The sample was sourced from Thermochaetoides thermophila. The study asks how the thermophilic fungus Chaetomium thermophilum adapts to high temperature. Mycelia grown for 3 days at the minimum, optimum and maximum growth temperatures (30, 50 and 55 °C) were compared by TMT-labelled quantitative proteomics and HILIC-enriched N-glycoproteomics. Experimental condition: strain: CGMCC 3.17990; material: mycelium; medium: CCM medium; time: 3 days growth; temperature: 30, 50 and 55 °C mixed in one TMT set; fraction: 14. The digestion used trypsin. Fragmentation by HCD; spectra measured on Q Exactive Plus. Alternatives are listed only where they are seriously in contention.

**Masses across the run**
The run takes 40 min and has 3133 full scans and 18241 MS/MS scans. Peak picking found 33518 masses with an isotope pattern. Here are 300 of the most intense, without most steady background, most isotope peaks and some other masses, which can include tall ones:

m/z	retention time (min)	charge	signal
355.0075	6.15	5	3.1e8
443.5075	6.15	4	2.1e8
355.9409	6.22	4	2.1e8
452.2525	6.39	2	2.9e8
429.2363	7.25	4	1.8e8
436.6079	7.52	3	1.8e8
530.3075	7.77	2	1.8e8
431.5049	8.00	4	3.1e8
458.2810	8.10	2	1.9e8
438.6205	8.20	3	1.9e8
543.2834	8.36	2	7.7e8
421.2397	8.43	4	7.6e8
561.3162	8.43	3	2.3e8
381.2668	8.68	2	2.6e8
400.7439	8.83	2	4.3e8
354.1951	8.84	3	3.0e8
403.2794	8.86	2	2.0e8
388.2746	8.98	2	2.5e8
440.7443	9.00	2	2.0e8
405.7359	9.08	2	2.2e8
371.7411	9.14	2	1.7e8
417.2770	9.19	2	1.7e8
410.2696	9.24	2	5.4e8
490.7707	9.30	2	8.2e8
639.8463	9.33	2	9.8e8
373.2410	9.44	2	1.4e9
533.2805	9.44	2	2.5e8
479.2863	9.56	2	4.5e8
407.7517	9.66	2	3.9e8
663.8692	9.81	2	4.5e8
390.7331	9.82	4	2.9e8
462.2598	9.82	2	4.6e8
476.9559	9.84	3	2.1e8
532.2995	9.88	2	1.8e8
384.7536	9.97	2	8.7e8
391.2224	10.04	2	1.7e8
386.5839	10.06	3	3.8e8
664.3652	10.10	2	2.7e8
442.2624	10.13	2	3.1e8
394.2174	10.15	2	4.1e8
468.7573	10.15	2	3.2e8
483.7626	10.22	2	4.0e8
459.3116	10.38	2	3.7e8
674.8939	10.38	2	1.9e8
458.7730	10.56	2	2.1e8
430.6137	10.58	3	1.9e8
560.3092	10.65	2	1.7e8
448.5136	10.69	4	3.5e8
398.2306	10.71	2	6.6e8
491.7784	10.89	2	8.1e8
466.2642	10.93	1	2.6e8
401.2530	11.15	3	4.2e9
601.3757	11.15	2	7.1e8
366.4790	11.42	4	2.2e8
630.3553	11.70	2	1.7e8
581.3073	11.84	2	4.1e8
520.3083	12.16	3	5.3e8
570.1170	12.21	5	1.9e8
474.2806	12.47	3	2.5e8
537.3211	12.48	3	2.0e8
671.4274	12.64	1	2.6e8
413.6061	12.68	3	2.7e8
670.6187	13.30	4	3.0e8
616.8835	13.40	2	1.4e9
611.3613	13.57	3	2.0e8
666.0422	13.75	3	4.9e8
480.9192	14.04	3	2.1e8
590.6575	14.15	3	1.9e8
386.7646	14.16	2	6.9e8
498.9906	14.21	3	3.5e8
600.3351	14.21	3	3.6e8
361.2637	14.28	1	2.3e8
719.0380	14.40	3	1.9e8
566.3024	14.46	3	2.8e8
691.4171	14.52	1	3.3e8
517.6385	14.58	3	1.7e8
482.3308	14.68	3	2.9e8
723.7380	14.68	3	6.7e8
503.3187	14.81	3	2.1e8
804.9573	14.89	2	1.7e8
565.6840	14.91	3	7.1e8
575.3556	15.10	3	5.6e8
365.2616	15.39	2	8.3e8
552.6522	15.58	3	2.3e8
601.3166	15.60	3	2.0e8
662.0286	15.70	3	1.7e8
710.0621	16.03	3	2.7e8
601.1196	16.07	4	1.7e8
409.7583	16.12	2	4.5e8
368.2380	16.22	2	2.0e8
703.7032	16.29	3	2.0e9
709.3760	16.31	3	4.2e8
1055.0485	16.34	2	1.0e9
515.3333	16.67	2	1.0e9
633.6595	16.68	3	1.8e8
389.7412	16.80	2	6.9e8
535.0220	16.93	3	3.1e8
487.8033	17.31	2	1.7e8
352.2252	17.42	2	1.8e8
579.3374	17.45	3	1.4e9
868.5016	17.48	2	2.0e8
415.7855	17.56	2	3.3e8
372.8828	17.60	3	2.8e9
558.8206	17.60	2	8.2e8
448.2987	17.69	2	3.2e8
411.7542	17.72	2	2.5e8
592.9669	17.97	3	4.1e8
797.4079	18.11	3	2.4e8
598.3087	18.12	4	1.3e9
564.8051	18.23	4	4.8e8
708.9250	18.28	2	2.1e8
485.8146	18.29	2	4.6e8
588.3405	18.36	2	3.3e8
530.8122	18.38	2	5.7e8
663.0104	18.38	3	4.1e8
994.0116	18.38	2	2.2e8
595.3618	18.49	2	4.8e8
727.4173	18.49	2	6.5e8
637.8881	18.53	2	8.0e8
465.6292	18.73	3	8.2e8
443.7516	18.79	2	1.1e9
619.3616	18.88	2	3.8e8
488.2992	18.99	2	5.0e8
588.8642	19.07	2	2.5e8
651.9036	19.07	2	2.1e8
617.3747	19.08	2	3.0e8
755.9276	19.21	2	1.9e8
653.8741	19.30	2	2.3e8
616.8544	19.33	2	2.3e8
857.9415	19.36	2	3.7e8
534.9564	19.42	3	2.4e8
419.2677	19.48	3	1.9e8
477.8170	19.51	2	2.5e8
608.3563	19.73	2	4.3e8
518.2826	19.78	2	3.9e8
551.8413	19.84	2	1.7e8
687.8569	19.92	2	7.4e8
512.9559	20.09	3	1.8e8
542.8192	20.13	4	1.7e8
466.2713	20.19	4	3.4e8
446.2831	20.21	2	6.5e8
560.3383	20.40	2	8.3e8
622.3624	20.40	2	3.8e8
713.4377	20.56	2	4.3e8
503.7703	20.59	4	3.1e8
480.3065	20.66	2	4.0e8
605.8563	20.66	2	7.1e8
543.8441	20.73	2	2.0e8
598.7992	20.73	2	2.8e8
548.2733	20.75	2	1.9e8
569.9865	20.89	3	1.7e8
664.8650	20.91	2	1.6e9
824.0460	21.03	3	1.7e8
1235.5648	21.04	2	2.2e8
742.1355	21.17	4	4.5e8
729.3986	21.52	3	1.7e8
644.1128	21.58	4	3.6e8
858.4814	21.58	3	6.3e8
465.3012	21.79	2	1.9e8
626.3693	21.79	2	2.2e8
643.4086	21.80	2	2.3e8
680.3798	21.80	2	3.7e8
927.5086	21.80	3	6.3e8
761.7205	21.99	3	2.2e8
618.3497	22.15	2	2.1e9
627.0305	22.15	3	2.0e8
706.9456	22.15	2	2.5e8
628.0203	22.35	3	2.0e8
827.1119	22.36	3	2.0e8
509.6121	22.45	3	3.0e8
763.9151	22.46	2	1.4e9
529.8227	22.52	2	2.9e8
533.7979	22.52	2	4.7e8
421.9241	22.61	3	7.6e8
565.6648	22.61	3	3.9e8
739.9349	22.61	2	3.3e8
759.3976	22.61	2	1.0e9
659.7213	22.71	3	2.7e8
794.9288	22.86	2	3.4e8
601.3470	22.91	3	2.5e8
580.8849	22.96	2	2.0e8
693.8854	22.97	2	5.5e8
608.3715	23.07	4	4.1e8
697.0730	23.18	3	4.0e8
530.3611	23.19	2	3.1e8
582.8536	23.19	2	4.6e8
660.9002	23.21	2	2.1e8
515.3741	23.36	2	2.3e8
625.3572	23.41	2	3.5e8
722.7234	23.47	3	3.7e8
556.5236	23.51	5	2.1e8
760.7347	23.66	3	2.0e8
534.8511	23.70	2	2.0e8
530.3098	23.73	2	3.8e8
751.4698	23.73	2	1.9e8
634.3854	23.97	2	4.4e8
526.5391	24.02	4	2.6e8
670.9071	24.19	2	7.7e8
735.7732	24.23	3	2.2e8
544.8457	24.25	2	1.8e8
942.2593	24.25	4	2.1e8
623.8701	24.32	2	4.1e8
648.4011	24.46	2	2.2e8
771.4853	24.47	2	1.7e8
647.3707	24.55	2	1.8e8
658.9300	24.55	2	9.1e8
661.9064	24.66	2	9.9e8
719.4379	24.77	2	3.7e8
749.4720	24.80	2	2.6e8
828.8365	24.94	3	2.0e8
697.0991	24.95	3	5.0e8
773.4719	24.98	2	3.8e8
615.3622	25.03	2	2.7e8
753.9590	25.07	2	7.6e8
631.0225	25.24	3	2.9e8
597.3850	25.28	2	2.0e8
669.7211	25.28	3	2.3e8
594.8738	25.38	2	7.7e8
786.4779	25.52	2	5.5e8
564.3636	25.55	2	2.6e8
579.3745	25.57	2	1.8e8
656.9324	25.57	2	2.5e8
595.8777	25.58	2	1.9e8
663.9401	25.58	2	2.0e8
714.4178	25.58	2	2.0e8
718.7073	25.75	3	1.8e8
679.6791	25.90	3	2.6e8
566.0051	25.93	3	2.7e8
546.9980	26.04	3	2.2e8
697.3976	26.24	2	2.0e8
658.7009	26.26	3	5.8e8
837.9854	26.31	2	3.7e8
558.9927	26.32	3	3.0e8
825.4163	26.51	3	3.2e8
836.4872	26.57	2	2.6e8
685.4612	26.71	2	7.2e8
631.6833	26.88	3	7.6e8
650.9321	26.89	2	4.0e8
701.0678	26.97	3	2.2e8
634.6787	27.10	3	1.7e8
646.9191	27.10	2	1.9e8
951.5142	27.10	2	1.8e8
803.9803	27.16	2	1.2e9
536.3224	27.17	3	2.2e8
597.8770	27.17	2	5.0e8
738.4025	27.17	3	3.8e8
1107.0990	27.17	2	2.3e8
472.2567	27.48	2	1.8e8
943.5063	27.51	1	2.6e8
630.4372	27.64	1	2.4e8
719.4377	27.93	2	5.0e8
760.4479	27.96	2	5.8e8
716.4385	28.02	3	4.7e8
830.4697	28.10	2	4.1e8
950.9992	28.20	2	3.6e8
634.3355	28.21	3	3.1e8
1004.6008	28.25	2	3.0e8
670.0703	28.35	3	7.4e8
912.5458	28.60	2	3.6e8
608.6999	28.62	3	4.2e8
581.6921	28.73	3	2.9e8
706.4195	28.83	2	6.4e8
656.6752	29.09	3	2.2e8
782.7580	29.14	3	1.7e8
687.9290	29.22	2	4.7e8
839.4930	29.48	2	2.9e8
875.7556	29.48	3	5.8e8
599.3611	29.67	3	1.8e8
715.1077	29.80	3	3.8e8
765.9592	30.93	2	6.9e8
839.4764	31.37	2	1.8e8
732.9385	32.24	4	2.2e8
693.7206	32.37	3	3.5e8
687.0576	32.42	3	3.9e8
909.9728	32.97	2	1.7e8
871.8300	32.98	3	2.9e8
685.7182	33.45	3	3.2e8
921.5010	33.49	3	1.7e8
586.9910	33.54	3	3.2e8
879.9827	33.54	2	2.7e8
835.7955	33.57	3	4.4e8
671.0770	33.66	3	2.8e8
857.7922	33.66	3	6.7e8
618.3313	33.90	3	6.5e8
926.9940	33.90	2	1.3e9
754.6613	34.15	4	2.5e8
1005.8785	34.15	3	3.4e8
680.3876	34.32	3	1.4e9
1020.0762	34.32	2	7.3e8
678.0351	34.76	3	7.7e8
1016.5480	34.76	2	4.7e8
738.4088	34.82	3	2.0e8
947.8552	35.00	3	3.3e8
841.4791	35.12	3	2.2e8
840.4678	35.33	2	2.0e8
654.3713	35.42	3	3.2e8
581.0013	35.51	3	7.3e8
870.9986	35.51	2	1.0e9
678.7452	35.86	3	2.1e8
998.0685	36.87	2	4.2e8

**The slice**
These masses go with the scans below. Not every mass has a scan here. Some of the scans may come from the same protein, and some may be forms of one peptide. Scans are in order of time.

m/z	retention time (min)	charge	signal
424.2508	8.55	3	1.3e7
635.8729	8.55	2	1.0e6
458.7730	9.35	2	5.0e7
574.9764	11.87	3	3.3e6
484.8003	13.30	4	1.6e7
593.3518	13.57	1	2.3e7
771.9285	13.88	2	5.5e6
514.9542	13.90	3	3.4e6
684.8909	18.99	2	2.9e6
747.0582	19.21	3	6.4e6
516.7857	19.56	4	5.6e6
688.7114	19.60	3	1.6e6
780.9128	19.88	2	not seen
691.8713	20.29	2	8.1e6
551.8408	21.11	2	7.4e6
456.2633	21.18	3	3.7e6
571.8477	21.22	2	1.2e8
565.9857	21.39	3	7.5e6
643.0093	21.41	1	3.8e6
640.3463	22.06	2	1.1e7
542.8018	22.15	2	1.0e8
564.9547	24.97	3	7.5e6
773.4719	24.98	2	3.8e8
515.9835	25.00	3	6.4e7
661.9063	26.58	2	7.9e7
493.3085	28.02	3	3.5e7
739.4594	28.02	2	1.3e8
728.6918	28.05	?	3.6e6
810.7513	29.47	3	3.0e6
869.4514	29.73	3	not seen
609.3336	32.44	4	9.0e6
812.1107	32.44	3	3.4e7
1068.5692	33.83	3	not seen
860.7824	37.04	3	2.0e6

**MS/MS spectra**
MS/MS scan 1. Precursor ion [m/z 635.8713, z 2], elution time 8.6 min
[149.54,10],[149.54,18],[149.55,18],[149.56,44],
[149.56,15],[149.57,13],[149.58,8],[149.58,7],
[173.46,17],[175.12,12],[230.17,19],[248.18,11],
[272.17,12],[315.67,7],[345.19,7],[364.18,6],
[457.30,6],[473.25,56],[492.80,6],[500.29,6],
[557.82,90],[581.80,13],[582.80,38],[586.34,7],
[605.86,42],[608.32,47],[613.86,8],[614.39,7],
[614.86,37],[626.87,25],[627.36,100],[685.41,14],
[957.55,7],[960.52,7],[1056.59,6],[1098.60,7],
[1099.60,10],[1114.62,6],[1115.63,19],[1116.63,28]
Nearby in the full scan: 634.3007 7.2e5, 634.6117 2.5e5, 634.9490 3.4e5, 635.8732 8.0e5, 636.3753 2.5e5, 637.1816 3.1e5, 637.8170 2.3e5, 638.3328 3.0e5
Suggested sequence: [+229.1629]-GGIVETGRPR
Confidence: 90%
Annotated peaks: 175.12 = y1, 230.17 = tag ion, 272.17 = y2, 457.30 = b3, 500.29 = b8(2+), 586.34 = y5, 626.87 = precursor-H2O(2+), 627.36 = precursor-NH3(2+), 685.41 = b5

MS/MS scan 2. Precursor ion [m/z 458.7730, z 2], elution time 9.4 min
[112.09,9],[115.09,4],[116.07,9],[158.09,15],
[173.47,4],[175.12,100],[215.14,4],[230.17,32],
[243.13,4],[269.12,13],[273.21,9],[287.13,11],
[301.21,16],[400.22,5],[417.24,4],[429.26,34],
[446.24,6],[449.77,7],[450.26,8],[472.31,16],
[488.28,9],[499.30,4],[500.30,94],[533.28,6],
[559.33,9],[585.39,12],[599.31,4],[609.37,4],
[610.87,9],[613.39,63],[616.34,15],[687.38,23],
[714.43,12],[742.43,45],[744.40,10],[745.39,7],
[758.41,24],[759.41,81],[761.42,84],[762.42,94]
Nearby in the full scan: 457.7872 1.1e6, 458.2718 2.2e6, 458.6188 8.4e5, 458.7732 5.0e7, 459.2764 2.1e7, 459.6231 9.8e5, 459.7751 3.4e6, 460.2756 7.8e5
Suggested sequence: [+229.1629]-AAGALER
Confidence: 60%
Annotated peaks: 112.09 = immonium R-NH3, 158.09 = y1-NH3, 175.12 = y1, 215.14 = internal-LE-CO, 230.17 = tag ion, 243.13 = internal-LE, 273.21 = a1, 287.13 = y2-NH3, 301.21 = b1, 400.22 = y3-NH3, 417.24 = y3, 429.26 = b3, 449.77 = precursor-H2O(2+), 450.26 = precursor-NH3(2+), 472.31 = a4, 488.28 = y4, 500.30 = b4, 585.39 = a5, 599.31 = y6-NH3, 613.39 = b5, 616.34 = y6, 714.43 = a6, 742.43 = b6

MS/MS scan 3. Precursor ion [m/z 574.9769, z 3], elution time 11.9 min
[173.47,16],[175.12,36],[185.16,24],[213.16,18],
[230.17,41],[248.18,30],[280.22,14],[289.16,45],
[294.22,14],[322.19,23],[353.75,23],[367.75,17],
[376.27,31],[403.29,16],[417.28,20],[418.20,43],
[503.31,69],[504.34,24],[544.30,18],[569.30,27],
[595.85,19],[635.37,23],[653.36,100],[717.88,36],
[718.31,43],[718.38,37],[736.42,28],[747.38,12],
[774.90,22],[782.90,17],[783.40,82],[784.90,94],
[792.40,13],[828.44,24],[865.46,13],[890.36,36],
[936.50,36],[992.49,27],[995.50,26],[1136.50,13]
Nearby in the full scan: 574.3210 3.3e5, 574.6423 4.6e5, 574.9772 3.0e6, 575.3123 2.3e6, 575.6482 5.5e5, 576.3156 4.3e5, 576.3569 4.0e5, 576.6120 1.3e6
Suggested sequence: [+229.1629]-K[+229.1629]FVGDANDENR
Confidence: 99%
Annotated peaks: 175.12 = y1, 230.17 = tag ion, 289.16 = y2, 294.22 = b1(2+), 367.75 = b2(2+), 417.28 = b3(2+), 418.20 = y3, 503.31 = b5(2+), 569.30 = precursor-NH3(3+), 595.85 = b7(2+), 653.36 = b8(2+), 717.88 = b9(2+), 718.31 = y6, 718.38 = b9(2+) isotope, 774.90 = b10(2+), 890.36 = y8, 1136.50 = y10

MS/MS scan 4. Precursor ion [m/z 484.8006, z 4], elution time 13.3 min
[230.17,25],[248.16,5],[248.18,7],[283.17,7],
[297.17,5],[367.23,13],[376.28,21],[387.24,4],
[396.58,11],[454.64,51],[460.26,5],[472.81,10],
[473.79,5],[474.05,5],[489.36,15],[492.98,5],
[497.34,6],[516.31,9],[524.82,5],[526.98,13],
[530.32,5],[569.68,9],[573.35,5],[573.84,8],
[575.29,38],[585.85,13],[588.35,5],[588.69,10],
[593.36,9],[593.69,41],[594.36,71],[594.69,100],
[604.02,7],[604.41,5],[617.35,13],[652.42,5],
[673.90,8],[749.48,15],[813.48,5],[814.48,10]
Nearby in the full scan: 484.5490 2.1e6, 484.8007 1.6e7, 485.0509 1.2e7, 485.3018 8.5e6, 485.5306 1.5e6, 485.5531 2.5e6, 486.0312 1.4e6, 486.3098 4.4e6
Suggested sequence: [+229.1629]-TEDVK[+229.1629]RPYIK[+229.1629]
Confidence: 95%
Annotated peaks: 230.17 = tag ion, 376.28 = y1, 396.58 = b6(3+), 454.64 = y7(3+), 460.26 = b2, 489.36 = y2, 492.98 = y8(3+), 516.31 = b5(2+), 575.29 = b3, 585.85 = b6-NH3(2+), 594.36 = b6(2+), 652.42 = y3, 749.48 = y4

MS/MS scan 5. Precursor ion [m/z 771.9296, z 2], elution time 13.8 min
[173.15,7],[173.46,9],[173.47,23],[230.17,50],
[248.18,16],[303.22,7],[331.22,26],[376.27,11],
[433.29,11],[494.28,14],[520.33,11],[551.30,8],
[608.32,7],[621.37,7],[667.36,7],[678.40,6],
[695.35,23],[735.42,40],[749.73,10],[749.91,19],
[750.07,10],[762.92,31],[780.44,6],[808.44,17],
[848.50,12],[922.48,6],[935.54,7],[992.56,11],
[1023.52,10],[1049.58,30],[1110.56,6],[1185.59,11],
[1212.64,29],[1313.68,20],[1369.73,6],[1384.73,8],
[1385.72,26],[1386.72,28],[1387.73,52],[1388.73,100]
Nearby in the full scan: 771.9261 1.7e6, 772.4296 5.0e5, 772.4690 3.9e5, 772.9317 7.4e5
Suggested sequence: [+229.1629]-TYGGSIGGTSGK[+229.1629]
Confidence: 99%
Annotated peaks: 230.17 = tag ion, 303.22 = a1, 331.22 = b1, 376.27 = y1, 433.29 = y2, 494.28 = b2, 520.33 = y3, 551.30 = b3, 608.32 = b4, 621.37 = y4, 667.36 = a5, 678.40 = y5, 695.35 = b5, 735.42 = y6, 762.92 = precursor-H2O(2+), 780.44 = a6, 808.44 = b6, 848.50 = y7, 922.48 = b8, 935.54 = y8, 992.56 = y9, 1023.52 = b9, 1049.58 = y10, 1110.56 = b10, 1212.64 = y11

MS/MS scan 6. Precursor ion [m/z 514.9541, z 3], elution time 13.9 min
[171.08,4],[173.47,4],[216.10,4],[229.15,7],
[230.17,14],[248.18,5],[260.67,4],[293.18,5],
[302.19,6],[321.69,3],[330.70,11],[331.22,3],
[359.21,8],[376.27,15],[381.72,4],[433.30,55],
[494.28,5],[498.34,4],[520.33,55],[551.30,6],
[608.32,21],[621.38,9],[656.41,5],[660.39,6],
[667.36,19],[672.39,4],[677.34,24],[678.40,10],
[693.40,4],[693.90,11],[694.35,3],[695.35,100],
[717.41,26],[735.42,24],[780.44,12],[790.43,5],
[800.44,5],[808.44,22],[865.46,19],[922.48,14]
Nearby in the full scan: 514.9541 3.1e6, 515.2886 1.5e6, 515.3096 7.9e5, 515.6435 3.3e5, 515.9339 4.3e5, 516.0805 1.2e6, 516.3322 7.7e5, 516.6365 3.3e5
Same neutral mass as scan 5, at another charge and at about the same time. Shared peaks include that scan's b6, b8, y1, y2, y3, y4, y5 and y6.
Suggested sequence: [+229.1629]-TYGGSIGGTSGK[+229.1629]
Confidence: 99%
Annotated peaks: 216.10 = internal-GGT, 230.17 = tag ion, 260.67 = y3(2+), 302.19 = y4-H2O(2+), 330.70 = y5-H2O(2+), 331.22 = b1, 359.21 = y6-H2O(2+), 376.27 = y1, 433.30 = y2, 494.28 = b2, 520.33 = y3, 551.30 = b3, 608.32 = b4, 621.38 = y4, 660.39 = y5-H2O, 667.36 = a5, 677.34 = b5-H2O, 678.40 = y5, 695.35 = b5, 717.41 = y6-H2O, 735.42 = y6, 780.44 = a6, 790.43 = b6-H2O, 808.44 = b6, 865.46 = b7, 922.48 = b8

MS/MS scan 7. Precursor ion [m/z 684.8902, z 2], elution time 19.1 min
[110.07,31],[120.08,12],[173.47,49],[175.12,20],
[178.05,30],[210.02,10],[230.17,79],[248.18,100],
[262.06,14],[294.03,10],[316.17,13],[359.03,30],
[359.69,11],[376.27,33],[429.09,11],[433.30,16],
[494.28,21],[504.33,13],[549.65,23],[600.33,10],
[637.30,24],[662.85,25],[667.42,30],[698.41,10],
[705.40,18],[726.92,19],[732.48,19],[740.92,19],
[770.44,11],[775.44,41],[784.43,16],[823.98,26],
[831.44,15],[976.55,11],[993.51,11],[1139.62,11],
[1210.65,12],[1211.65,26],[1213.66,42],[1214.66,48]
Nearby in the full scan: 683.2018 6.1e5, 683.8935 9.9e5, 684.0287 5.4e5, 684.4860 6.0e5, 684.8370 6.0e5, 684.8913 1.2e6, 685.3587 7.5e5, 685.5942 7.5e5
Suggested sequence: [+229.1629]-YEDLSGVK[+229.1629]
Confidence: 90%
Annotated peaks: 230.17 = tag ion, 376.27 = y1, 494.28 = a2, 637.30 = b3, 732.48 = y5, 976.55 = y7, 993.51 = b7

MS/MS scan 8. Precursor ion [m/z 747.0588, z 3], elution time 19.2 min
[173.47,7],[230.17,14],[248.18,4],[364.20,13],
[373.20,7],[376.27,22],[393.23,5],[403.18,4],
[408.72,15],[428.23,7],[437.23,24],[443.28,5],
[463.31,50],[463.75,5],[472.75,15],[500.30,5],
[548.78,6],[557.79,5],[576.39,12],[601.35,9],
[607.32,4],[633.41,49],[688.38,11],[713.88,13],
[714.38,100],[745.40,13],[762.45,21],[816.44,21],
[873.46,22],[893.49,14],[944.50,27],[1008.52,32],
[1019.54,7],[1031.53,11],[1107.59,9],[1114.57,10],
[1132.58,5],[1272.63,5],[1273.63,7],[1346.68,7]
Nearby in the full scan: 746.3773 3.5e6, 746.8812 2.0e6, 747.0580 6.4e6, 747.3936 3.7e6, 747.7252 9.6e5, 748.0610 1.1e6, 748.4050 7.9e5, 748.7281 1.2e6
Suggested sequence: [+229.1629]-AAAGTSGAGASTVDMEGLSK[+229.1629]
Confidence: 99%
Annotated peaks: 230.17 = tag ion, 376.27 = y1, 403.18 = internal-STVD, 443.28 = b3, 463.31 = y2, 500.30 = b4, 576.39 = y3, 601.35 = b5, 633.41 = y4, 688.38 = b6, 745.40 = b7, 762.45 = y5, 816.44 = b8, 873.46 = b9, 893.49 = y6, 944.50 = b10, 1008.52 = y7, 1031.53 = b11, 1107.59 = y8, 1114.57 = b12-H2O, 1132.58 = b12, 1346.68 = b14

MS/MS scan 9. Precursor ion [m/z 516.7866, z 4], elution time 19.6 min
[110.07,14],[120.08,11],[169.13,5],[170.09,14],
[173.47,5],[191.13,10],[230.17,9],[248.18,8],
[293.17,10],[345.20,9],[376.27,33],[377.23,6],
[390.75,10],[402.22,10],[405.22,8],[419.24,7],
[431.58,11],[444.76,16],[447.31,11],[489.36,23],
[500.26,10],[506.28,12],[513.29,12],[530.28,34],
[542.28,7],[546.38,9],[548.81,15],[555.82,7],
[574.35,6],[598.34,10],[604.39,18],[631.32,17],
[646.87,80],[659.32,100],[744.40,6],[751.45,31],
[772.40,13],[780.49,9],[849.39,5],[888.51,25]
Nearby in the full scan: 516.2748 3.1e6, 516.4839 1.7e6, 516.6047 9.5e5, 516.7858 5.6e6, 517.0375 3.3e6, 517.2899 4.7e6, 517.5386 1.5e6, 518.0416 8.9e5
Suggested sequence: [+229.1629]-N[+0.9840]GQELPVAHHFDLK[+229.1629]
Confidence: 99%
Annotated peaks: 110.07 = immonium H, 120.08 = immonium F, 230.17 = tag ion, 345.20 = b1, 376.27 = y1, 402.22 = b2, 405.22 = internal-PVAH, 431.58 = y9(3+), 444.76 = y5(2+), 489.36 = y2, 513.29 = y6(2+), 530.28 = b3, 542.28 = internal-PVAHH, 548.81 = y7(2+), 598.34 = y8(2+), 604.39 = y3, 631.32 = a4, 646.87 = y9(2+), 659.32 = b4, 744.40 = a5, 751.45 = y4, 772.40 = b5, 888.51 = y5

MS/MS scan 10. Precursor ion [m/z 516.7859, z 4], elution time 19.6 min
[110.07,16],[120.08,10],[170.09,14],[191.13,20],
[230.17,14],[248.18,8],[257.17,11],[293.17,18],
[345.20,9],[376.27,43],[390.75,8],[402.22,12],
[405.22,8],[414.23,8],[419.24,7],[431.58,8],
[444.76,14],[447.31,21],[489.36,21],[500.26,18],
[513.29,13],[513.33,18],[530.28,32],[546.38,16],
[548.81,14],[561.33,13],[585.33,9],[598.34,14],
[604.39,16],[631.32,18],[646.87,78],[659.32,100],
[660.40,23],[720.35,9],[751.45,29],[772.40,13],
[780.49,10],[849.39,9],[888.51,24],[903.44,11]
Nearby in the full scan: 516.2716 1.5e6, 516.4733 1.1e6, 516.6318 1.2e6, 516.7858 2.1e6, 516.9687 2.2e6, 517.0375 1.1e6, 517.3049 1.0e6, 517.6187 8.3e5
The same precursor as scan 9 and at about the same time. Shared peaks include scan 9's y4, y5, y5(2+), y6(2+), y7(2+), y8(2+), y9(2+) and y9(3+).
Suggested sequence: [+229.1629]-N[+0.9840]GQELPVAHHFDLK[+229.1629]
Confidence: 99%
Annotated peaks: 110.07 = immonium H, 120.08 = immonium F, 230.17 = tag ion, 345.20 = b1, 376.27 = y1, 402.22 = b2, 405.22 = internal-PVAH, 431.58 = y9(3+), 444.76 = y5(2+), 489.36 = y2, 513.29 = y6(2+), 530.28 = b3, 548.81 = y7(2+), 598.34 = y8(2+), 604.39 = y3, 631.32 = a4, 646.87 = y9(2+), 659.32 = b4, 751.45 = y4, 772.40 = b5, 888.51 = y5

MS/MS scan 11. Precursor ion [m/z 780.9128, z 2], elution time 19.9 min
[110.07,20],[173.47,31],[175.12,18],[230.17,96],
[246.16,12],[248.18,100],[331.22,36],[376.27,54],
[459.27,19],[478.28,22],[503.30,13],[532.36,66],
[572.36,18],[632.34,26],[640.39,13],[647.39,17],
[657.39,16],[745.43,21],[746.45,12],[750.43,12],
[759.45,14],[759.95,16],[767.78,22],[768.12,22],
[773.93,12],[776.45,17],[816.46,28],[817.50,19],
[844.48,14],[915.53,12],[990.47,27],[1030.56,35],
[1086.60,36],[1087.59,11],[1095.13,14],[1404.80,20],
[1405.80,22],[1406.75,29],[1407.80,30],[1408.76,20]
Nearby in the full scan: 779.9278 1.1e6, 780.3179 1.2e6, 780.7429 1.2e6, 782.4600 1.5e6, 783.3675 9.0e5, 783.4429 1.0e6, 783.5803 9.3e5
Suggested sequence: [+229.1629]-TQLPVMSEAEAR
Confidence: 65%
Annotated peaks: 175.12 = y1, 230.17 = tag ion, 246.16 = y2, 331.22 = b1, 459.27 = b2, 572.36 = b3

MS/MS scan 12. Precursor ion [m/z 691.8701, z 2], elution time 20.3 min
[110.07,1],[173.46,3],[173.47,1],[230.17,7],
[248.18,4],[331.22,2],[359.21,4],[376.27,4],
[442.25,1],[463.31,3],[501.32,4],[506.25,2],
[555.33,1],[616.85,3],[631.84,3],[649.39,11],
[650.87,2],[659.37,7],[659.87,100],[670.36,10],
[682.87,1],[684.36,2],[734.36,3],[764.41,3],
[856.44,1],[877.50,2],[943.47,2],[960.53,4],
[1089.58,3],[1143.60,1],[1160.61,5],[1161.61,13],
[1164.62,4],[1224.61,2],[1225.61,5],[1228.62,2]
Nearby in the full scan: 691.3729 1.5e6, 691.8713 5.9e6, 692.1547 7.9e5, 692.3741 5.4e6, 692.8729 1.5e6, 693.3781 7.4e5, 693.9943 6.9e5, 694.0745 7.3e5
Suggested sequence: [+229.1629]-EM[+15.9949]IDWSK[+229.1629]
Confidence: 99%
Annotated peaks: 230.17 = tag ion, 331.22 = a1, 359.21 = b1, 376.27 = y1, 442.25 = b2-CH4SO, 463.31 = y2, 506.25 = b2, 555.33 = b3-CH4SO, 649.39 = y3, 659.87 = precursor-CH4SO(2+), 670.36 = b4-CH4SO, 682.87 = precursor-H2O(2+), 734.36 = b4, 764.41 = y4, 856.44 = b5-CH4SO, 877.50 = y5, 943.47 = b6-CH4SO, 960.53 = y6-CH4SO

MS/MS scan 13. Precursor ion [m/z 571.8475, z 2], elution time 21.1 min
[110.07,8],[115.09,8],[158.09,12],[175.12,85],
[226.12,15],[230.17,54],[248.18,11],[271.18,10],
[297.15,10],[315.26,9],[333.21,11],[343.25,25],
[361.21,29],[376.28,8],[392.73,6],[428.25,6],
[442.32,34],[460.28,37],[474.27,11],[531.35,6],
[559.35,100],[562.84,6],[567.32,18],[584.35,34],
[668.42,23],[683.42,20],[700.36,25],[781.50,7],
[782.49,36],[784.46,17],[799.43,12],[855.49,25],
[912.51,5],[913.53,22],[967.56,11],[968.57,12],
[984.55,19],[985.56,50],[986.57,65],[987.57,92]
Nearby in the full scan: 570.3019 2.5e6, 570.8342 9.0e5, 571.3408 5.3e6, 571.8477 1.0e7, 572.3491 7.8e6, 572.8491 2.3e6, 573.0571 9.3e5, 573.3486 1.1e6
Suggested sequence: [+229.1629]-MVVPQALR
Confidence: 99%
Annotated peaks: 158.09 = y1-NH3, 175.12 = y1, 226.12 = internal-PQ, 230.17 = tag ion, 271.18 = y2-NH3, 297.15 = internal-PQA, 333.21 = a1, 361.21 = b1, 460.28 = b2, 531.35 = a3, 559.35 = b3, 562.84 = precursor-H2O(2+), 567.32 = y5-NH3, 584.35 = y5, 683.42 = y6, 782.49 = y7, 784.46 = b5, 855.49 = b6, 968.57 = b7

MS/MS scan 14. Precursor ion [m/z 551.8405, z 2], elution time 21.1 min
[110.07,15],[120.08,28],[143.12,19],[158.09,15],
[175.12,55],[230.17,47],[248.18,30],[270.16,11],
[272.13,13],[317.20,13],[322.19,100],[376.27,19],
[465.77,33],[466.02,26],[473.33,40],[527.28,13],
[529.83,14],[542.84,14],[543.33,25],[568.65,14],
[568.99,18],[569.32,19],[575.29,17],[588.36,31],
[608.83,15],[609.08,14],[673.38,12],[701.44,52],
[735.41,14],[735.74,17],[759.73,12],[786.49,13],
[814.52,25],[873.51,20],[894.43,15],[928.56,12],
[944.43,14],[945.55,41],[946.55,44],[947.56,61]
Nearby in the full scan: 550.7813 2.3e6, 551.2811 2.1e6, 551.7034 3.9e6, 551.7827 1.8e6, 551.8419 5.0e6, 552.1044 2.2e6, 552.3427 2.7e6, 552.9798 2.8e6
Suggested sequence: [+229.1629]-SITGILNR
Confidence: 85%
Annotated peaks: 158.09 = y1-NH3, 175.12 = y1, 230.17 = tag ion, 272.13 = y2-NH3, 317.20 = b1, 542.84 = precursor-H2O(2+), 543.33 = precursor-NH3(2+), 588.36 = b4, 701.44 = b5, 814.52 = b6, 928.56 = b7

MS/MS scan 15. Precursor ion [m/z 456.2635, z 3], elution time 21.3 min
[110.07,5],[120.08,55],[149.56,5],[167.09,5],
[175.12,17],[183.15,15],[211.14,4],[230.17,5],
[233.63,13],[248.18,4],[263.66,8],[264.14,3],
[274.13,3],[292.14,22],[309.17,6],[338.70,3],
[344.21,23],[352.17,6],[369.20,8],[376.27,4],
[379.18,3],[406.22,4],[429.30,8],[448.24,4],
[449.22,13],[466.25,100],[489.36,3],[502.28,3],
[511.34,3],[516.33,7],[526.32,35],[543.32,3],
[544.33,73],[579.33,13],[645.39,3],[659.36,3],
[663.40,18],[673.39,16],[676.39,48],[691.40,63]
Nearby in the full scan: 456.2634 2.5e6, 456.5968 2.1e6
Suggested sequence: [+229.1629]-NLSFPLPH[+57.0215]R
Confidence: 90%
Annotated peaks: 110.07 = immonium H, 120.08 = immonium F, 175.12 = y1, 183.15 = internal-PL-CO, 211.14 = internal-PL, 230.17 = tag ion, 233.63 = y3(2+), 264.14 = internal-PH[+57.0215]-CO, 292.14 = internal-PH[+57.0215], 338.70 = y5(2+), 344.21 = b1, 352.17 = y2-NH3, 369.20 = y2, 429.30 = a2, 448.24 = y3-H2O, 449.22 = y3-NH3, 466.25 = y3, 502.28 = internal-PLPH[+57.0215], 516.33 = a3, 526.32 = b3-H2O, 544.33 = b3, 579.33 = y4, 659.36 = y5-NH3, 663.40 = a4, 673.39 = b4-H2O, 676.39 = y5, 691.40 = b4

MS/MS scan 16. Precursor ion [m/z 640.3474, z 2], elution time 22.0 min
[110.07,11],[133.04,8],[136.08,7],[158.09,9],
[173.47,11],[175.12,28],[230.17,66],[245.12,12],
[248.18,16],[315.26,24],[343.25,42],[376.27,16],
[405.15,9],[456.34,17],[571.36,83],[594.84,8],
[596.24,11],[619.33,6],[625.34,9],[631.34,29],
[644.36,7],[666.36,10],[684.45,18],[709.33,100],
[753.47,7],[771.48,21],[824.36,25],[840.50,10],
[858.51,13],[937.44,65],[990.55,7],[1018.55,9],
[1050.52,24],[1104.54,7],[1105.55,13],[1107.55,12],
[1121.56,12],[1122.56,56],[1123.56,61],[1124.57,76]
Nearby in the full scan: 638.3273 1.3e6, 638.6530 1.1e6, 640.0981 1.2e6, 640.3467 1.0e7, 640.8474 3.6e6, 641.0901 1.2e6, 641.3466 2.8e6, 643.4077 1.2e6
Suggested sequence: [+229.1629]-ILDLSSC[+57.0215]SR
Confidence: 99%
Annotated peaks: 133.04 = immonium C(cam), 158.09 = y1-NH3, 175.12 = y1, 230.17 = tag ion, 245.12 = y2-NH3, 315.26 = a1, 343.25 = b1, 405.15 = y3-NH3, 456.34 = b2, 571.36 = b3, 596.24 = y5, 631.34 = precursor-H2O(2+), 684.45 = b4, 709.33 = y6, 753.47 = b5-H2O, 771.48 = b5, 824.36 = y7, 840.50 = b6-H2O, 858.51 = b6, 937.44 = y8, 990.55 = a7, 1018.55 = b7

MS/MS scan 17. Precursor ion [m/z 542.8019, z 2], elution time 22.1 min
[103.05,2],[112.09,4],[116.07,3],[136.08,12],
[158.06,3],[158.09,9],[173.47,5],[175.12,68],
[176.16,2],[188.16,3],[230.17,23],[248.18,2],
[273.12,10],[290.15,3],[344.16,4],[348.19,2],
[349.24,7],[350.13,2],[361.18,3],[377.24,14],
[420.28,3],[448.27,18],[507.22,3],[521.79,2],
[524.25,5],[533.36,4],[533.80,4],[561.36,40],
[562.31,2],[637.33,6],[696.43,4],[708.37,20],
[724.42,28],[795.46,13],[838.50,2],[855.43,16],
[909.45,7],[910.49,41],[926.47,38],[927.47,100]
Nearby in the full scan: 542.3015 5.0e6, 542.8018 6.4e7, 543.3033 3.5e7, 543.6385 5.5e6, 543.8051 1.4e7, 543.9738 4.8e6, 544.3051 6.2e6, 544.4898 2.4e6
Suggested sequence: [+229.1629]-FALYADR
Confidence: 99%
Annotated peaks: 112.09 = immonium R-NH3, 136.08 = immonium Y, 158.09 = y1-NH3, 175.12 = y1, 230.17 = tag ion, 273.12 = y2-NH3, 290.15 = y2, 344.16 = y3-NH3, 348.19 = internal-ALY, 349.24 = a1, 350.13 = internal-YAD, 361.18 = y3, 377.24 = b1, 420.28 = a2, 448.27 = b2, 507.22 = y4-NH3, 524.25 = y4, 533.36 = a3, 533.80 = precursor-H2O(2+), 561.36 = b3, 637.33 = y5, 696.43 = a4, 708.37 = y6, 724.42 = b4, 795.46 = b5, 910.49 = b6

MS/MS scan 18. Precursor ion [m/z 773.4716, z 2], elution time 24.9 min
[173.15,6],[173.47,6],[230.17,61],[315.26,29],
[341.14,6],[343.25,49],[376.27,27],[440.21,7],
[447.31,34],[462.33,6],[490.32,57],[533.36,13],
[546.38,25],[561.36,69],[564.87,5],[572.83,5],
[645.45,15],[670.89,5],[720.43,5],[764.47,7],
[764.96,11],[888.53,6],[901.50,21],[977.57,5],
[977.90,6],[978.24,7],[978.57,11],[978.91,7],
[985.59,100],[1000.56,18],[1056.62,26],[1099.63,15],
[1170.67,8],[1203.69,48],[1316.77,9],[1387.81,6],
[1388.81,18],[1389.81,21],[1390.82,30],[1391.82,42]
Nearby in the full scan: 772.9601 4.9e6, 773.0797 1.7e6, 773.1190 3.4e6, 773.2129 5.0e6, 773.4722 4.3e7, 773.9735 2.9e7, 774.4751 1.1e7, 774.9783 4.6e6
Suggested sequence: [+229.1629]-IFAPNEVVAK[+229.1629]
Confidence: 99%
Annotated peaks: 230.17 = tag ion, 315.26 = a1, 341.14 = internal-PNE, 343.25 = b1, 376.27 = y1, 440.21 = internal-PNEV, 447.31 = y2, 462.33 = a2, 490.32 = b2, 533.36 = a3, 546.38 = y3, 561.36 = b3, 645.45 = y4, 764.96 = precursor-NH3(2+), 888.53 = y6, 901.50 = b6, 985.59 = y7, 1000.56 = b7, 1056.62 = y8, 1099.63 = b8, 1170.67 = b9, 1203.69 = y9

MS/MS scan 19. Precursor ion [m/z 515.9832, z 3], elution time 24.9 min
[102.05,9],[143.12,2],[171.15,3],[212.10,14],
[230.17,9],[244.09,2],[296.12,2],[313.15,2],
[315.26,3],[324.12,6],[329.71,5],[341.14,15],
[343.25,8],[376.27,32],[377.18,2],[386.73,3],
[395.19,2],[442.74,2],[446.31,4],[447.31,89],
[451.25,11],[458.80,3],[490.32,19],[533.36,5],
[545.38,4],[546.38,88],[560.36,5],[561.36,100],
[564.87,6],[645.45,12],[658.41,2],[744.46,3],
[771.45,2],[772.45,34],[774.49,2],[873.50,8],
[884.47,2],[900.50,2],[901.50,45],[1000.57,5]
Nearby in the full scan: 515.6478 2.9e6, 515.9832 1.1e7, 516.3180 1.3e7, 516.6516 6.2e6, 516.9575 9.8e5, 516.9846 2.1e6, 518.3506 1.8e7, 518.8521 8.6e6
Same neutral mass as scan 18, at another charge and at about the same time. Recurring here: that scan's b2, b3, b6, b7, y1, y2, y3 and y4.
Suggested sequence: [+229.1629]-IFAPNEVVAK[+229.1629]
Confidence: 99%
Annotated peaks: 102.05 = immonium E, 212.10 = internal-PN, 230.17 = tag ion, 244.09 = internal-NE, 315.26 = a1, 341.14 = internal-PNE, 343.25 = b1, 376.27 = y1, 447.31 = y2, 490.32 = b2, 533.36 = a3, 546.38 = y3, 561.36 = b3, 645.45 = y4, 658.41 = b4, 744.46 = a5, 772.45 = b5, 774.49 = y5, 873.50 = a6, 884.47 = b6-NH3, 901.50 = b6, 1000.57 = b7

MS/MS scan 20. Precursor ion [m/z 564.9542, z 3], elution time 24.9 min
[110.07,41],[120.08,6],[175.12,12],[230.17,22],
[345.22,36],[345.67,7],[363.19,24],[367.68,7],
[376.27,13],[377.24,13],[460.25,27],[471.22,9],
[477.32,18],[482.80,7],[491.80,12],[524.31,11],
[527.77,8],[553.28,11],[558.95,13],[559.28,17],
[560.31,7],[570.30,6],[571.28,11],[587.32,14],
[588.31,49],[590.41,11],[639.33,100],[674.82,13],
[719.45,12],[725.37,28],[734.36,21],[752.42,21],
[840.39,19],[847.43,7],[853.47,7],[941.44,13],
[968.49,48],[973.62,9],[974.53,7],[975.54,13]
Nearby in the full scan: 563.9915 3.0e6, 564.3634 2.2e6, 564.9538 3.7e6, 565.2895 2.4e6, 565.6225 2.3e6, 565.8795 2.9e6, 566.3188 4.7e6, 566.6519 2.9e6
Suggested sequence: [+229.1629]-FFDITDHQDLGR
Confidence: 99%
Annotated peaks: 110.07 = immonium H, 120.08 = immonium F, 175.12 = y1, 230.17 = tag ion, 345.22 = y3, 363.19 = y6(2+), 377.24 = b1, 460.25 = y4, 471.22 = y8(2+), 524.31 = b2, 527.77 = y9(2+), 553.28 = b7(2+), 558.95 = precursor-H2O(3+), 559.28 = precursor-NH3(3+), 570.30 = y5-H2O, 571.28 = y5-NH3, 588.31 = y5, 639.33 = b3, 674.82 = b9(2+), 725.37 = y6, 752.42 = b4, 840.39 = y7, 853.47 = b5, 941.44 = y8, 968.49 = b6

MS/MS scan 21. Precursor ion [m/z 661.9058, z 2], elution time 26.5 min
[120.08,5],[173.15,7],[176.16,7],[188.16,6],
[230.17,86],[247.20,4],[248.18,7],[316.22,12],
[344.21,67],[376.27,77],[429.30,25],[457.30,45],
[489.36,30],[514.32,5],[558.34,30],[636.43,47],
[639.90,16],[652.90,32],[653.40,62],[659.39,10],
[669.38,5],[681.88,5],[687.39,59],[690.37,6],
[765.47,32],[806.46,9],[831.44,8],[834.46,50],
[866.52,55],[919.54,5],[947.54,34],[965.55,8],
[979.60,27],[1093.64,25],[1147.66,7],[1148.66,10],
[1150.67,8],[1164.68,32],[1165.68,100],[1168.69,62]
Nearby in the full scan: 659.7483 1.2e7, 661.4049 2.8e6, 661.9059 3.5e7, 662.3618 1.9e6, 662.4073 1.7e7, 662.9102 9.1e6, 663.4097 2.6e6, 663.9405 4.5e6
Suggested sequence: [+229.1629]-NLTEFIK[+229.1629]
Confidence: 99%
Annotated peaks: 120.08 = immonium F, 230.17 = tag ion, 316.22 = a1, 344.21 = b1, 376.27 = y1, 429.30 = a2, 457.30 = b2, 489.36 = y2, 558.34 = b3, 636.43 = y3, 652.90 = precursor-H2O(2+), 653.40 = precursor-NH3(2+), 659.39 = a4, 669.38 = b4-H2O, 687.39 = b4, 765.47 = y4, 806.46 = a5, 834.46 = b5, 866.52 = y5, 919.54 = a6, 947.54 = b6, 979.60 = y6

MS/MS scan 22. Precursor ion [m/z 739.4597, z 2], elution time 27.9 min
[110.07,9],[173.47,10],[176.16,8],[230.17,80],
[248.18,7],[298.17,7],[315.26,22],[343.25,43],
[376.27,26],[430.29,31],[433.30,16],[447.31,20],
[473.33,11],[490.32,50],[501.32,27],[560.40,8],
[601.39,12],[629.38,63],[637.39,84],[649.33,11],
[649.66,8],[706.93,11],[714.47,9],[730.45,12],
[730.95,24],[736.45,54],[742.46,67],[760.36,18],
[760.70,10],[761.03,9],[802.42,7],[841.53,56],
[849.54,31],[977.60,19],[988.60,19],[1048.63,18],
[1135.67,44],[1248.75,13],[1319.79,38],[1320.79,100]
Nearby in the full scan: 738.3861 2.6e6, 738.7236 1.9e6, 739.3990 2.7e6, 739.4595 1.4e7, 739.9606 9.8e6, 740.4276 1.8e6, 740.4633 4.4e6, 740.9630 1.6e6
Suggested sequence: [+229.1629]-LSAQLVFGGK[+229.1629]
Confidence: 99%
Annotated peaks: 230.17 = tag ion, 315.26 = a1, 343.25 = b1, 376.27 = y1, 430.29 = b2, 433.30 = y2, 473.33 = a3, 490.32 = y3, 501.32 = b3, 601.39 = a4, 629.38 = b4, 637.39 = y4, 714.47 = a5, 730.45 = precursor-H2O(2+), 730.95 = precursor-NH3(2+), 736.45 = y5, 742.46 = b5, 841.53 = b6, 849.54 = y6, 977.60 = y7, 988.60 = b7, 1048.63 = y8, 1135.67 = y9

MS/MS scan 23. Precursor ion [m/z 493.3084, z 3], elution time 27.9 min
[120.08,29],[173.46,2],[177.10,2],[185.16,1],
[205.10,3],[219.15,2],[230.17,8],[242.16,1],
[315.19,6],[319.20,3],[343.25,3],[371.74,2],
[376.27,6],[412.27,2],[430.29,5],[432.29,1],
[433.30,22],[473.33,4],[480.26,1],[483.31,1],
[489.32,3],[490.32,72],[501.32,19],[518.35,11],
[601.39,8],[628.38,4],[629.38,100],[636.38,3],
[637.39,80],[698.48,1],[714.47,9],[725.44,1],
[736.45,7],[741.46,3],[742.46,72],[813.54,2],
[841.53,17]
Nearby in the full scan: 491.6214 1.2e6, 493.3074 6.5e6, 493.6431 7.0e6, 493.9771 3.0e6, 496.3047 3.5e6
Same neutral mass as scan 22, in a different charge state and at about the same time. Recurring here: scan 22's b4, b5, b6, y1, y2, y3, y4 and y5.
Suggested sequence: [+229.1629]-LSAQLVFGGK[+229.1629]
Confidence: 99%
Annotated peaks: 120.08 = immonium F, 177.10 = internal-FG-CO, 205.10 = internal-FG, 230.17 = tag ion, 319.20 = y4(2+), 343.25 = b1, 376.27 = y1, 412.27 = b2-H2O, 430.29 = b2, 433.30 = y2, 473.33 = a3, 483.31 = b3-H2O, 490.32 = y3, 501.32 = b3, 601.39 = a4, 629.38 = b4, 637.39 = y4, 714.47 = a5, 725.44 = b5-NH3, 736.45 = y5, 742.46 = b5, 813.54 = a6, 841.53 = b6

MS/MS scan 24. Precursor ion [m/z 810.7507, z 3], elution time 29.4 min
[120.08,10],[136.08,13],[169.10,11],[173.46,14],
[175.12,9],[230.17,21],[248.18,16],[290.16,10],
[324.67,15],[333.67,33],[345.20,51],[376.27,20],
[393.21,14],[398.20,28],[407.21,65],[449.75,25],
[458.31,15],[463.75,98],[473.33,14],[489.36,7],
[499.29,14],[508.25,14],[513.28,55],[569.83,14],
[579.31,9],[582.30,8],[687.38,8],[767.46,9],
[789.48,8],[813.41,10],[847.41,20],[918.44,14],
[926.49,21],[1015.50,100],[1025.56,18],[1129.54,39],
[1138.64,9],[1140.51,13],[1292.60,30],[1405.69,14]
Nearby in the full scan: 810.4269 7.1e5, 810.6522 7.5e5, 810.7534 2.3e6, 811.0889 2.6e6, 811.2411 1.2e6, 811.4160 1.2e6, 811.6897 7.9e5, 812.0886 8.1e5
Suggested sequence: [+229.1629]-DPHSFLVLYNPAC[+57.0215]NDLVAR
Confidence: 99%
Annotated peaks: 120.08 = immonium F, 136.08 = immonium Y, 169.10 = internal-PA, 175.12 = y1, 230.17 = tag ion, 290.16 = b3(2+), 324.67 = b4-H2O(2+), 333.67 = b4(2+), 345.20 = b1, 398.20 = b5-H2O(2+), 407.21 = b5(2+), 458.31 = y4, 463.75 = b6(2+), 508.25 = y9(2+), 513.28 = b7(2+), 569.83 = b8(2+), 579.31 = b3, 582.30 = internal-PHSFL, 687.38 = y6, 813.41 = b5, 847.41 = y7, 918.44 = y8, 926.49 = b6, 1015.50 = y9, 1025.56 = b7, 1129.54 = y10, 1138.64 = b8, 1292.60 = y11, 1405.69 = y12

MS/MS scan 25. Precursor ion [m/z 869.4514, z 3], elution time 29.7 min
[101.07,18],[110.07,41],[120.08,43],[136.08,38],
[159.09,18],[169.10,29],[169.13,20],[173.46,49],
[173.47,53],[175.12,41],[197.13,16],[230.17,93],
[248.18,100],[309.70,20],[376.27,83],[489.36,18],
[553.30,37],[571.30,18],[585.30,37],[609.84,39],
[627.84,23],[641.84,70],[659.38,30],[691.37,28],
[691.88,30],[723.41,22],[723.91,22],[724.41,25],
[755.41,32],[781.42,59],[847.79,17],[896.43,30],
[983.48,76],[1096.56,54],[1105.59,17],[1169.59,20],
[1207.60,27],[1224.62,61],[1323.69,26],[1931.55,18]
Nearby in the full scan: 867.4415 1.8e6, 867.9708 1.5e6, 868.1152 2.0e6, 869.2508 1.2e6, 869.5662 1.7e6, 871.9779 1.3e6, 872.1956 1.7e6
Suggested sequence: [+229.1629]-RPYM[+15.9949]FTQLVQLSDGSTFTIR at M+1
Confidence: 90%
Annotated peaks: 101.07 = immonium Q, 120.08 = immonium F, 136.08 = immonium Y, 175.12 = y1, 230.17 = tag ion, 585.30 = b7(2+), 641.84 = b8(2+), 691.37 = b9(2+), 691.88 = b9(2+) isotope, 724.41 = y6, 755.41 = b10(2+), 781.42 = y7, 847.79 = precursor-CH4SO(3+), 983.48 = y9, 1096.56 = y10, 1105.59 = b7-CH4SO, 1169.59 = b7, 1207.60 = y11-NH3, 1224.62 = y11, 1323.69 = y12

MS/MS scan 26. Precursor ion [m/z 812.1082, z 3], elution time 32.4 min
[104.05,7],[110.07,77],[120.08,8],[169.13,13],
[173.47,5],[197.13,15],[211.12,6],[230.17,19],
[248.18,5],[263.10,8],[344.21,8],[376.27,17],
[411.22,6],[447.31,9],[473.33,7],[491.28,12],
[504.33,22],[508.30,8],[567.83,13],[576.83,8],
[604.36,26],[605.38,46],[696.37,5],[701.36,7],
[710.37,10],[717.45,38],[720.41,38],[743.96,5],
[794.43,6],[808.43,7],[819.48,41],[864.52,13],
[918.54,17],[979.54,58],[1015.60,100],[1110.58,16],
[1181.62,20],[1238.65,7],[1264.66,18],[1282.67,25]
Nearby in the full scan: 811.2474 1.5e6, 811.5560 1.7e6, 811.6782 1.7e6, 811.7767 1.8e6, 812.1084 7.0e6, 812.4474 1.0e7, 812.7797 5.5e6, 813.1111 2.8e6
Suggested sequence: [+229.1629]-NFLLFDMATHPVVDTGAK[+229.1629]
Confidence: 99%
Annotated peaks: 104.05 = immonium M, 110.07 = immonium H, 120.08 = immonium F, 169.13 = internal-PV-CO, 197.13 = internal-PV, 230.17 = tag ion, 263.10 = internal-FD, 344.21 = b1, 376.27 = y1, 411.22 = internal-PVVD, 447.31 = y2, 491.28 = b2, 504.33 = y3, 508.30 = y8(2+), 567.83 = y9-H2O(2+), 576.83 = y9(2+), 604.36 = b3, 605.38 = y4, 701.36 = b10-H2O(2+), 710.37 = b10(2+), 717.45 = b4, 720.41 = y5, 808.43 = b12(2+), 819.48 = y6, 864.52 = b5, 918.54 = y7, 979.54 = b6, 1015.60 = y8, 1110.58 = b7, 1181.62 = b8, 1264.66 = b9-H2O, 1282.67 = b9

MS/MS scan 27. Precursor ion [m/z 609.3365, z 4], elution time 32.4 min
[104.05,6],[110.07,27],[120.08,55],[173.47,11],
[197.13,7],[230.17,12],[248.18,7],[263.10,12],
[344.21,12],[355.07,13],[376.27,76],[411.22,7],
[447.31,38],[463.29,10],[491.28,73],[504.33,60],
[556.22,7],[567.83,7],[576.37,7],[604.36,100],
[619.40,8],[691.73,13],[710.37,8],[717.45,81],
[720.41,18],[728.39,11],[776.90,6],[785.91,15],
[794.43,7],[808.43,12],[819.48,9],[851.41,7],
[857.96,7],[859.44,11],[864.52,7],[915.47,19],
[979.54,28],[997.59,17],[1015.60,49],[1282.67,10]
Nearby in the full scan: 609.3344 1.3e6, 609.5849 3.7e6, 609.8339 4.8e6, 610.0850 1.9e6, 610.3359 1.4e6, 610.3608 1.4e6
Same neutral mass as scan 26, at another charge and at about the same time. The peaks in common include scan 26's b10(2+), b12(2+), y1, y2, y3, y5, y6 and y8.
Suggested sequence: [+229.1629]-NFLLFDMATHPVVDTGAK[+229.1629]
Confidence: 99%
Annotated peaks: 104.05 = immonium M, 110.07 = immonium H, 120.08 = immonium F, 197.13 = internal-PV, 230.17 = tag ion, 263.10 = internal-FD, 344.21 = b1, 376.27 = y1, 411.22 = internal-PVVD, 447.31 = y2, 463.29 = a2, 491.28 = b2, 504.33 = y3, 567.83 = y9-H2O(2+), 576.37 = a3, 604.36 = b3, 710.37 = b10(2+), 717.45 = b4, 720.41 = y5, 728.39 = y12(2+), 776.90 = y13-H2O(2+), 785.91 = y13(2+), 808.43 = b12(2+), 819.48 = y6, 857.96 = b13(2+), 859.44 = y14(2+), 864.52 = b5, 915.47 = b14(2+), 979.54 = b6, 997.59 = y8-H2O, 1015.60 = y8, 1282.67 = b9

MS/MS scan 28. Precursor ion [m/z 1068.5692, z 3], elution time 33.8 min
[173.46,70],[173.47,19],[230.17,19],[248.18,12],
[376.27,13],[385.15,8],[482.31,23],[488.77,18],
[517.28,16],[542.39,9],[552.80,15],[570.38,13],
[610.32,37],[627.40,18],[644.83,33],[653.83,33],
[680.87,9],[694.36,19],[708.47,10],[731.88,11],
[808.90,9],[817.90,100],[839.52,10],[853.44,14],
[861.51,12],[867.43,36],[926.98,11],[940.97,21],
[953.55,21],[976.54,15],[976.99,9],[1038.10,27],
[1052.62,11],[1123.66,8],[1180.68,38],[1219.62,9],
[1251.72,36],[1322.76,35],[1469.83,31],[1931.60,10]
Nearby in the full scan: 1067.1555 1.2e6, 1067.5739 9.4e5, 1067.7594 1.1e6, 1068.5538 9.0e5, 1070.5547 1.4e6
Suggested sequence: [+229.1629]-LGGIGPHDGADSVGGDVFAAGAVNMLLPLPR at M+1
Confidence: 99%
Annotated peaks: 230.17 = tag ion, 482.31 = y4, 488.77 = b8(2+), 517.28 = b9(2+), 542.39 = a4, 552.80 = b10(2+), 570.38 = b4, 610.32 = b11(2+), 627.40 = b5, 644.83 = b12-H2O(2+), 653.83 = b12(2+), 694.36 = b13-H2O(2+), 708.47 = y6, 731.88 = b14(2+), 808.90 = b16-H2O(2+), 817.90 = b16(2+), 839.52 = y7, 861.51 = b7, 867.43 = b17(2+), 940.97 = b18(2+), 953.55 = y8, 976.54 = b8, 1052.62 = y9, 1123.66 = y10, 1180.68 = y11, 1219.62 = b11, 1251.72 = y12, 1322.76 = y13, 1469.83 = y14

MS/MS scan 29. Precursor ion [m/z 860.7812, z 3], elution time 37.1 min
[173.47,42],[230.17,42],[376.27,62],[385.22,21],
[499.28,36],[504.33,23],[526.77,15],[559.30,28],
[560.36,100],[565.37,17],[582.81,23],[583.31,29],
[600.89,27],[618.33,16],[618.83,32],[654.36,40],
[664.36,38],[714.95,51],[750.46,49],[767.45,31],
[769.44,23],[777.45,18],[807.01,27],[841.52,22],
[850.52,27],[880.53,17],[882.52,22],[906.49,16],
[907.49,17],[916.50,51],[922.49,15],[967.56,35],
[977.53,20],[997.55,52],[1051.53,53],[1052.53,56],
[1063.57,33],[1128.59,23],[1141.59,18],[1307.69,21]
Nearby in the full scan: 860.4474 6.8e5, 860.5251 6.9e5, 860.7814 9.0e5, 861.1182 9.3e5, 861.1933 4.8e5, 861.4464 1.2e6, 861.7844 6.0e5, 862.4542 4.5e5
Suggested sequence: [+229.1629]-QSNPLLDMMGSLFGGGGGAPSK[+229.1629] at M+1
Confidence: 90%
Annotated peaks: 230.17 = tag ion, 376.27 = y1, 559.30 = b3, 560.36 = y3, 769.44 = b5, 882.52 = b6, 916.50 = y9, 997.55 = b7, 1063.57 = y10, 1128.59 = b8

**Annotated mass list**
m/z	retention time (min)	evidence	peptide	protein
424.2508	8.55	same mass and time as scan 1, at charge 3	[+229.1629]-GGIVETGRPR	ATPase-like protein (G0SHA0)
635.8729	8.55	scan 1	[+229.1629]-GGIVETGRPR	ATPase-like protein (G0SHA0)
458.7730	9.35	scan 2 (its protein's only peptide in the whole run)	[+229.1629]-AAGALER (uncertain)	Uncharacterized protein (G0S0J0), if the peptide is right (rests on one peptide)
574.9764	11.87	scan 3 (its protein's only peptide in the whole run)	[+229.1629]-K[+229.1629]FVGDANDENR	DNA/RNA-binding protein Alba-like domain-containing protein (G0S9H6) (rests on one peptide)
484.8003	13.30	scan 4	[+229.1629]-TEDVK[+229.1629]RPYIK[+229.1629]	60S ribosomal protein L20 (G0SCE2)
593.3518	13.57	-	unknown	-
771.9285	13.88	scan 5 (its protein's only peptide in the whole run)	[+229.1629]-TYGGSIGGTSGK[+229.1629]	Exo-beta-1,3-glucanase-like protein (G0S3N2) (rests on one peptide)
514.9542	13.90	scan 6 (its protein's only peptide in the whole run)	[+229.1629]-TYGGSIGGTSGK[+229.1629]	Exo-beta-1,3-glucanase-like protein (G0S3N2) (rests on one peptide)
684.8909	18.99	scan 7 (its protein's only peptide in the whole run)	[+229.1629]-YEDLSGVK[+229.1629]	Uncharacterized protein (G0S9J7) (rests on one peptide)
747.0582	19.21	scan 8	[+229.1629]-AAAGTSGAGASTVDMEGLSK[+229.1629]	Uncharacterized protein (G0SDF0)
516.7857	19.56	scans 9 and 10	[+229.1629]-N[+0.9840]GQELPVAHHFDLK[+229.1629]	Uncharacterized protein (G0SDF0)
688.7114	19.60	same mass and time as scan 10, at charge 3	[+229.1629]-N[+0.9840]GQELPVAHHFDLK[+229.1629]	Uncharacterized protein (G0SDF0)
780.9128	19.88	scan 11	[+229.1629]-TQLPVMSEAEAR (uncertain)	ATPase-like protein (G0SHA0), if the peptide is right
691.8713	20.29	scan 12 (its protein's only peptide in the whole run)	[+229.1629]-EM[+15.9949]IDWSK[+229.1629]	Uncharacterized protein (G0S7T3) (rests on one peptide)
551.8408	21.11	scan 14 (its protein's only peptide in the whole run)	[+229.1629]-SITGILNR	Uncharacterized protein (G0RYH6) (rests on one peptide)
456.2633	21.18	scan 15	[+229.1629]-NLSFPLPH[+57.0215]R	60S ribosomal protein L20 (G0SCE2)
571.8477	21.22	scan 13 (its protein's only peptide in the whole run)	[+229.1629]-MVVPQALR	60S ribosomal protein L16-like protein (G0SH61) (rests on one peptide)
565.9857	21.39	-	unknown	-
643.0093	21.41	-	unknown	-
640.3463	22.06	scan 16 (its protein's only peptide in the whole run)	[+229.1629]-ILDLSSC[+57.0215]SR	Uncharacterized protein (G0SH65) (rests on one peptide)
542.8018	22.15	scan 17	[+229.1629]-FALYADR	Putative nitroreductase family protein (G0SGZ0)
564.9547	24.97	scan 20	[+229.1629]-FFDITDHQDLGR	Peptide hydrolase (G0S799)
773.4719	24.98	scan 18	[+229.1629]-IFAPNEVVAK[+229.1629]	60S ribosomal protein L20 (G0SCE2)
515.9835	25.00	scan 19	[+229.1629]-IFAPNEVVAK[+229.1629]	60S ribosomal protein L20 (G0SCE2)
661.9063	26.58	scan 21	[+229.1629]-NLTEFIK[+229.1629]	Peptide hydrolase (G0S799)
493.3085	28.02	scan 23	[+229.1629]-LSAQLVFGGK[+229.1629]	Putative nitroreductase family protein (G0SGZ0)
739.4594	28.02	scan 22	[+229.1629]-LSAQLVFGGK[+229.1629]	Putative nitroreductase family protein (G0SGZ0)
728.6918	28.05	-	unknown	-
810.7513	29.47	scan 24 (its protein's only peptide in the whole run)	[+229.1629]-DPHSFLVLYNPAC[+57.0215]NDLVAR	2,5-diamino-6-ribosylamino-4(3H)-pyrimidinone 5'-phosphate reductase (G0S5K8) (rests on one peptide)
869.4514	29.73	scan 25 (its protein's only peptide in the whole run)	[+229.1629]-RPYM[+15.9949]FTQLVQLSDGSTFTIR at M+1	Ribosomal protein bL31m N-terminal domain-containing protein (G0SH12) (rests on one peptide)
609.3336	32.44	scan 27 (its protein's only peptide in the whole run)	[+229.1629]-NFLLFDMATHPVVDTGAK[+229.1629]	Vacuolar protein sorting-associated protein 74 (G0S2I8) (rests on one peptide)
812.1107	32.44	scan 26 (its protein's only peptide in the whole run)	[+229.1629]-NFLLFDMATHPVVDTGAK[+229.1629]	Vacuolar protein sorting-associated protein 74 (G0S2I8) (rests on one peptide)
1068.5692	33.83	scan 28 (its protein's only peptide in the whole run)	[+229.1629]-LGGIGPHDGADSVGGDVFAAGAVNMLLPLPR at M+1	Putative mitochondrial outer membrane beta-barrel protein (G0S9N6) (rests on one peptide)
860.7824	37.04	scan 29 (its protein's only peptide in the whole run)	[+229.1629]-QSNPLLDMMGSLFGGGGGAPSK[+229.1629] at M+1	Uncharacterized protein (G0S7T3) (rests on one peptide)

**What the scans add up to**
- Scans 4, 15, 18 and 19: 3 peptides of 60S ribosomal protein L20 (CTHT_0056900, G0SCE2, Chaetomium thermophilum). These scans cover residues 29-38, 132-141 and 147-155 of its 174 residues.
- Scans 8, 9 and 10: 2 peptides of Uncharacterized protein (CTHT_0051550, G0SDF0, Chaetomium thermophilum). These scans cover residues 442-455 and 750-769 of its 946 residues.
- Scans 12 and 29: 2 peptides of Uncharacterized protein (CTHT_0028730, G0S7T3, Chaetomium thermophilum). These scans cover residues 113-119 and 293-314 of its 329 residues.
- Scans 17, 22 and 23: 2 peptides of Putative nitroreductase family protein (CTHT_0068060, G0SGZ0, Chaetomium thermophilum). These scans cover residues 117-123 and 175-184 of its 206 residues.
- Scans 20 and 21: 2 peptides of Peptide hydrolase (CTHT_0036100, G0S799, Chaetomium thermophilum). These scans cover residues 73-84 and 304-310 of its 407 residues.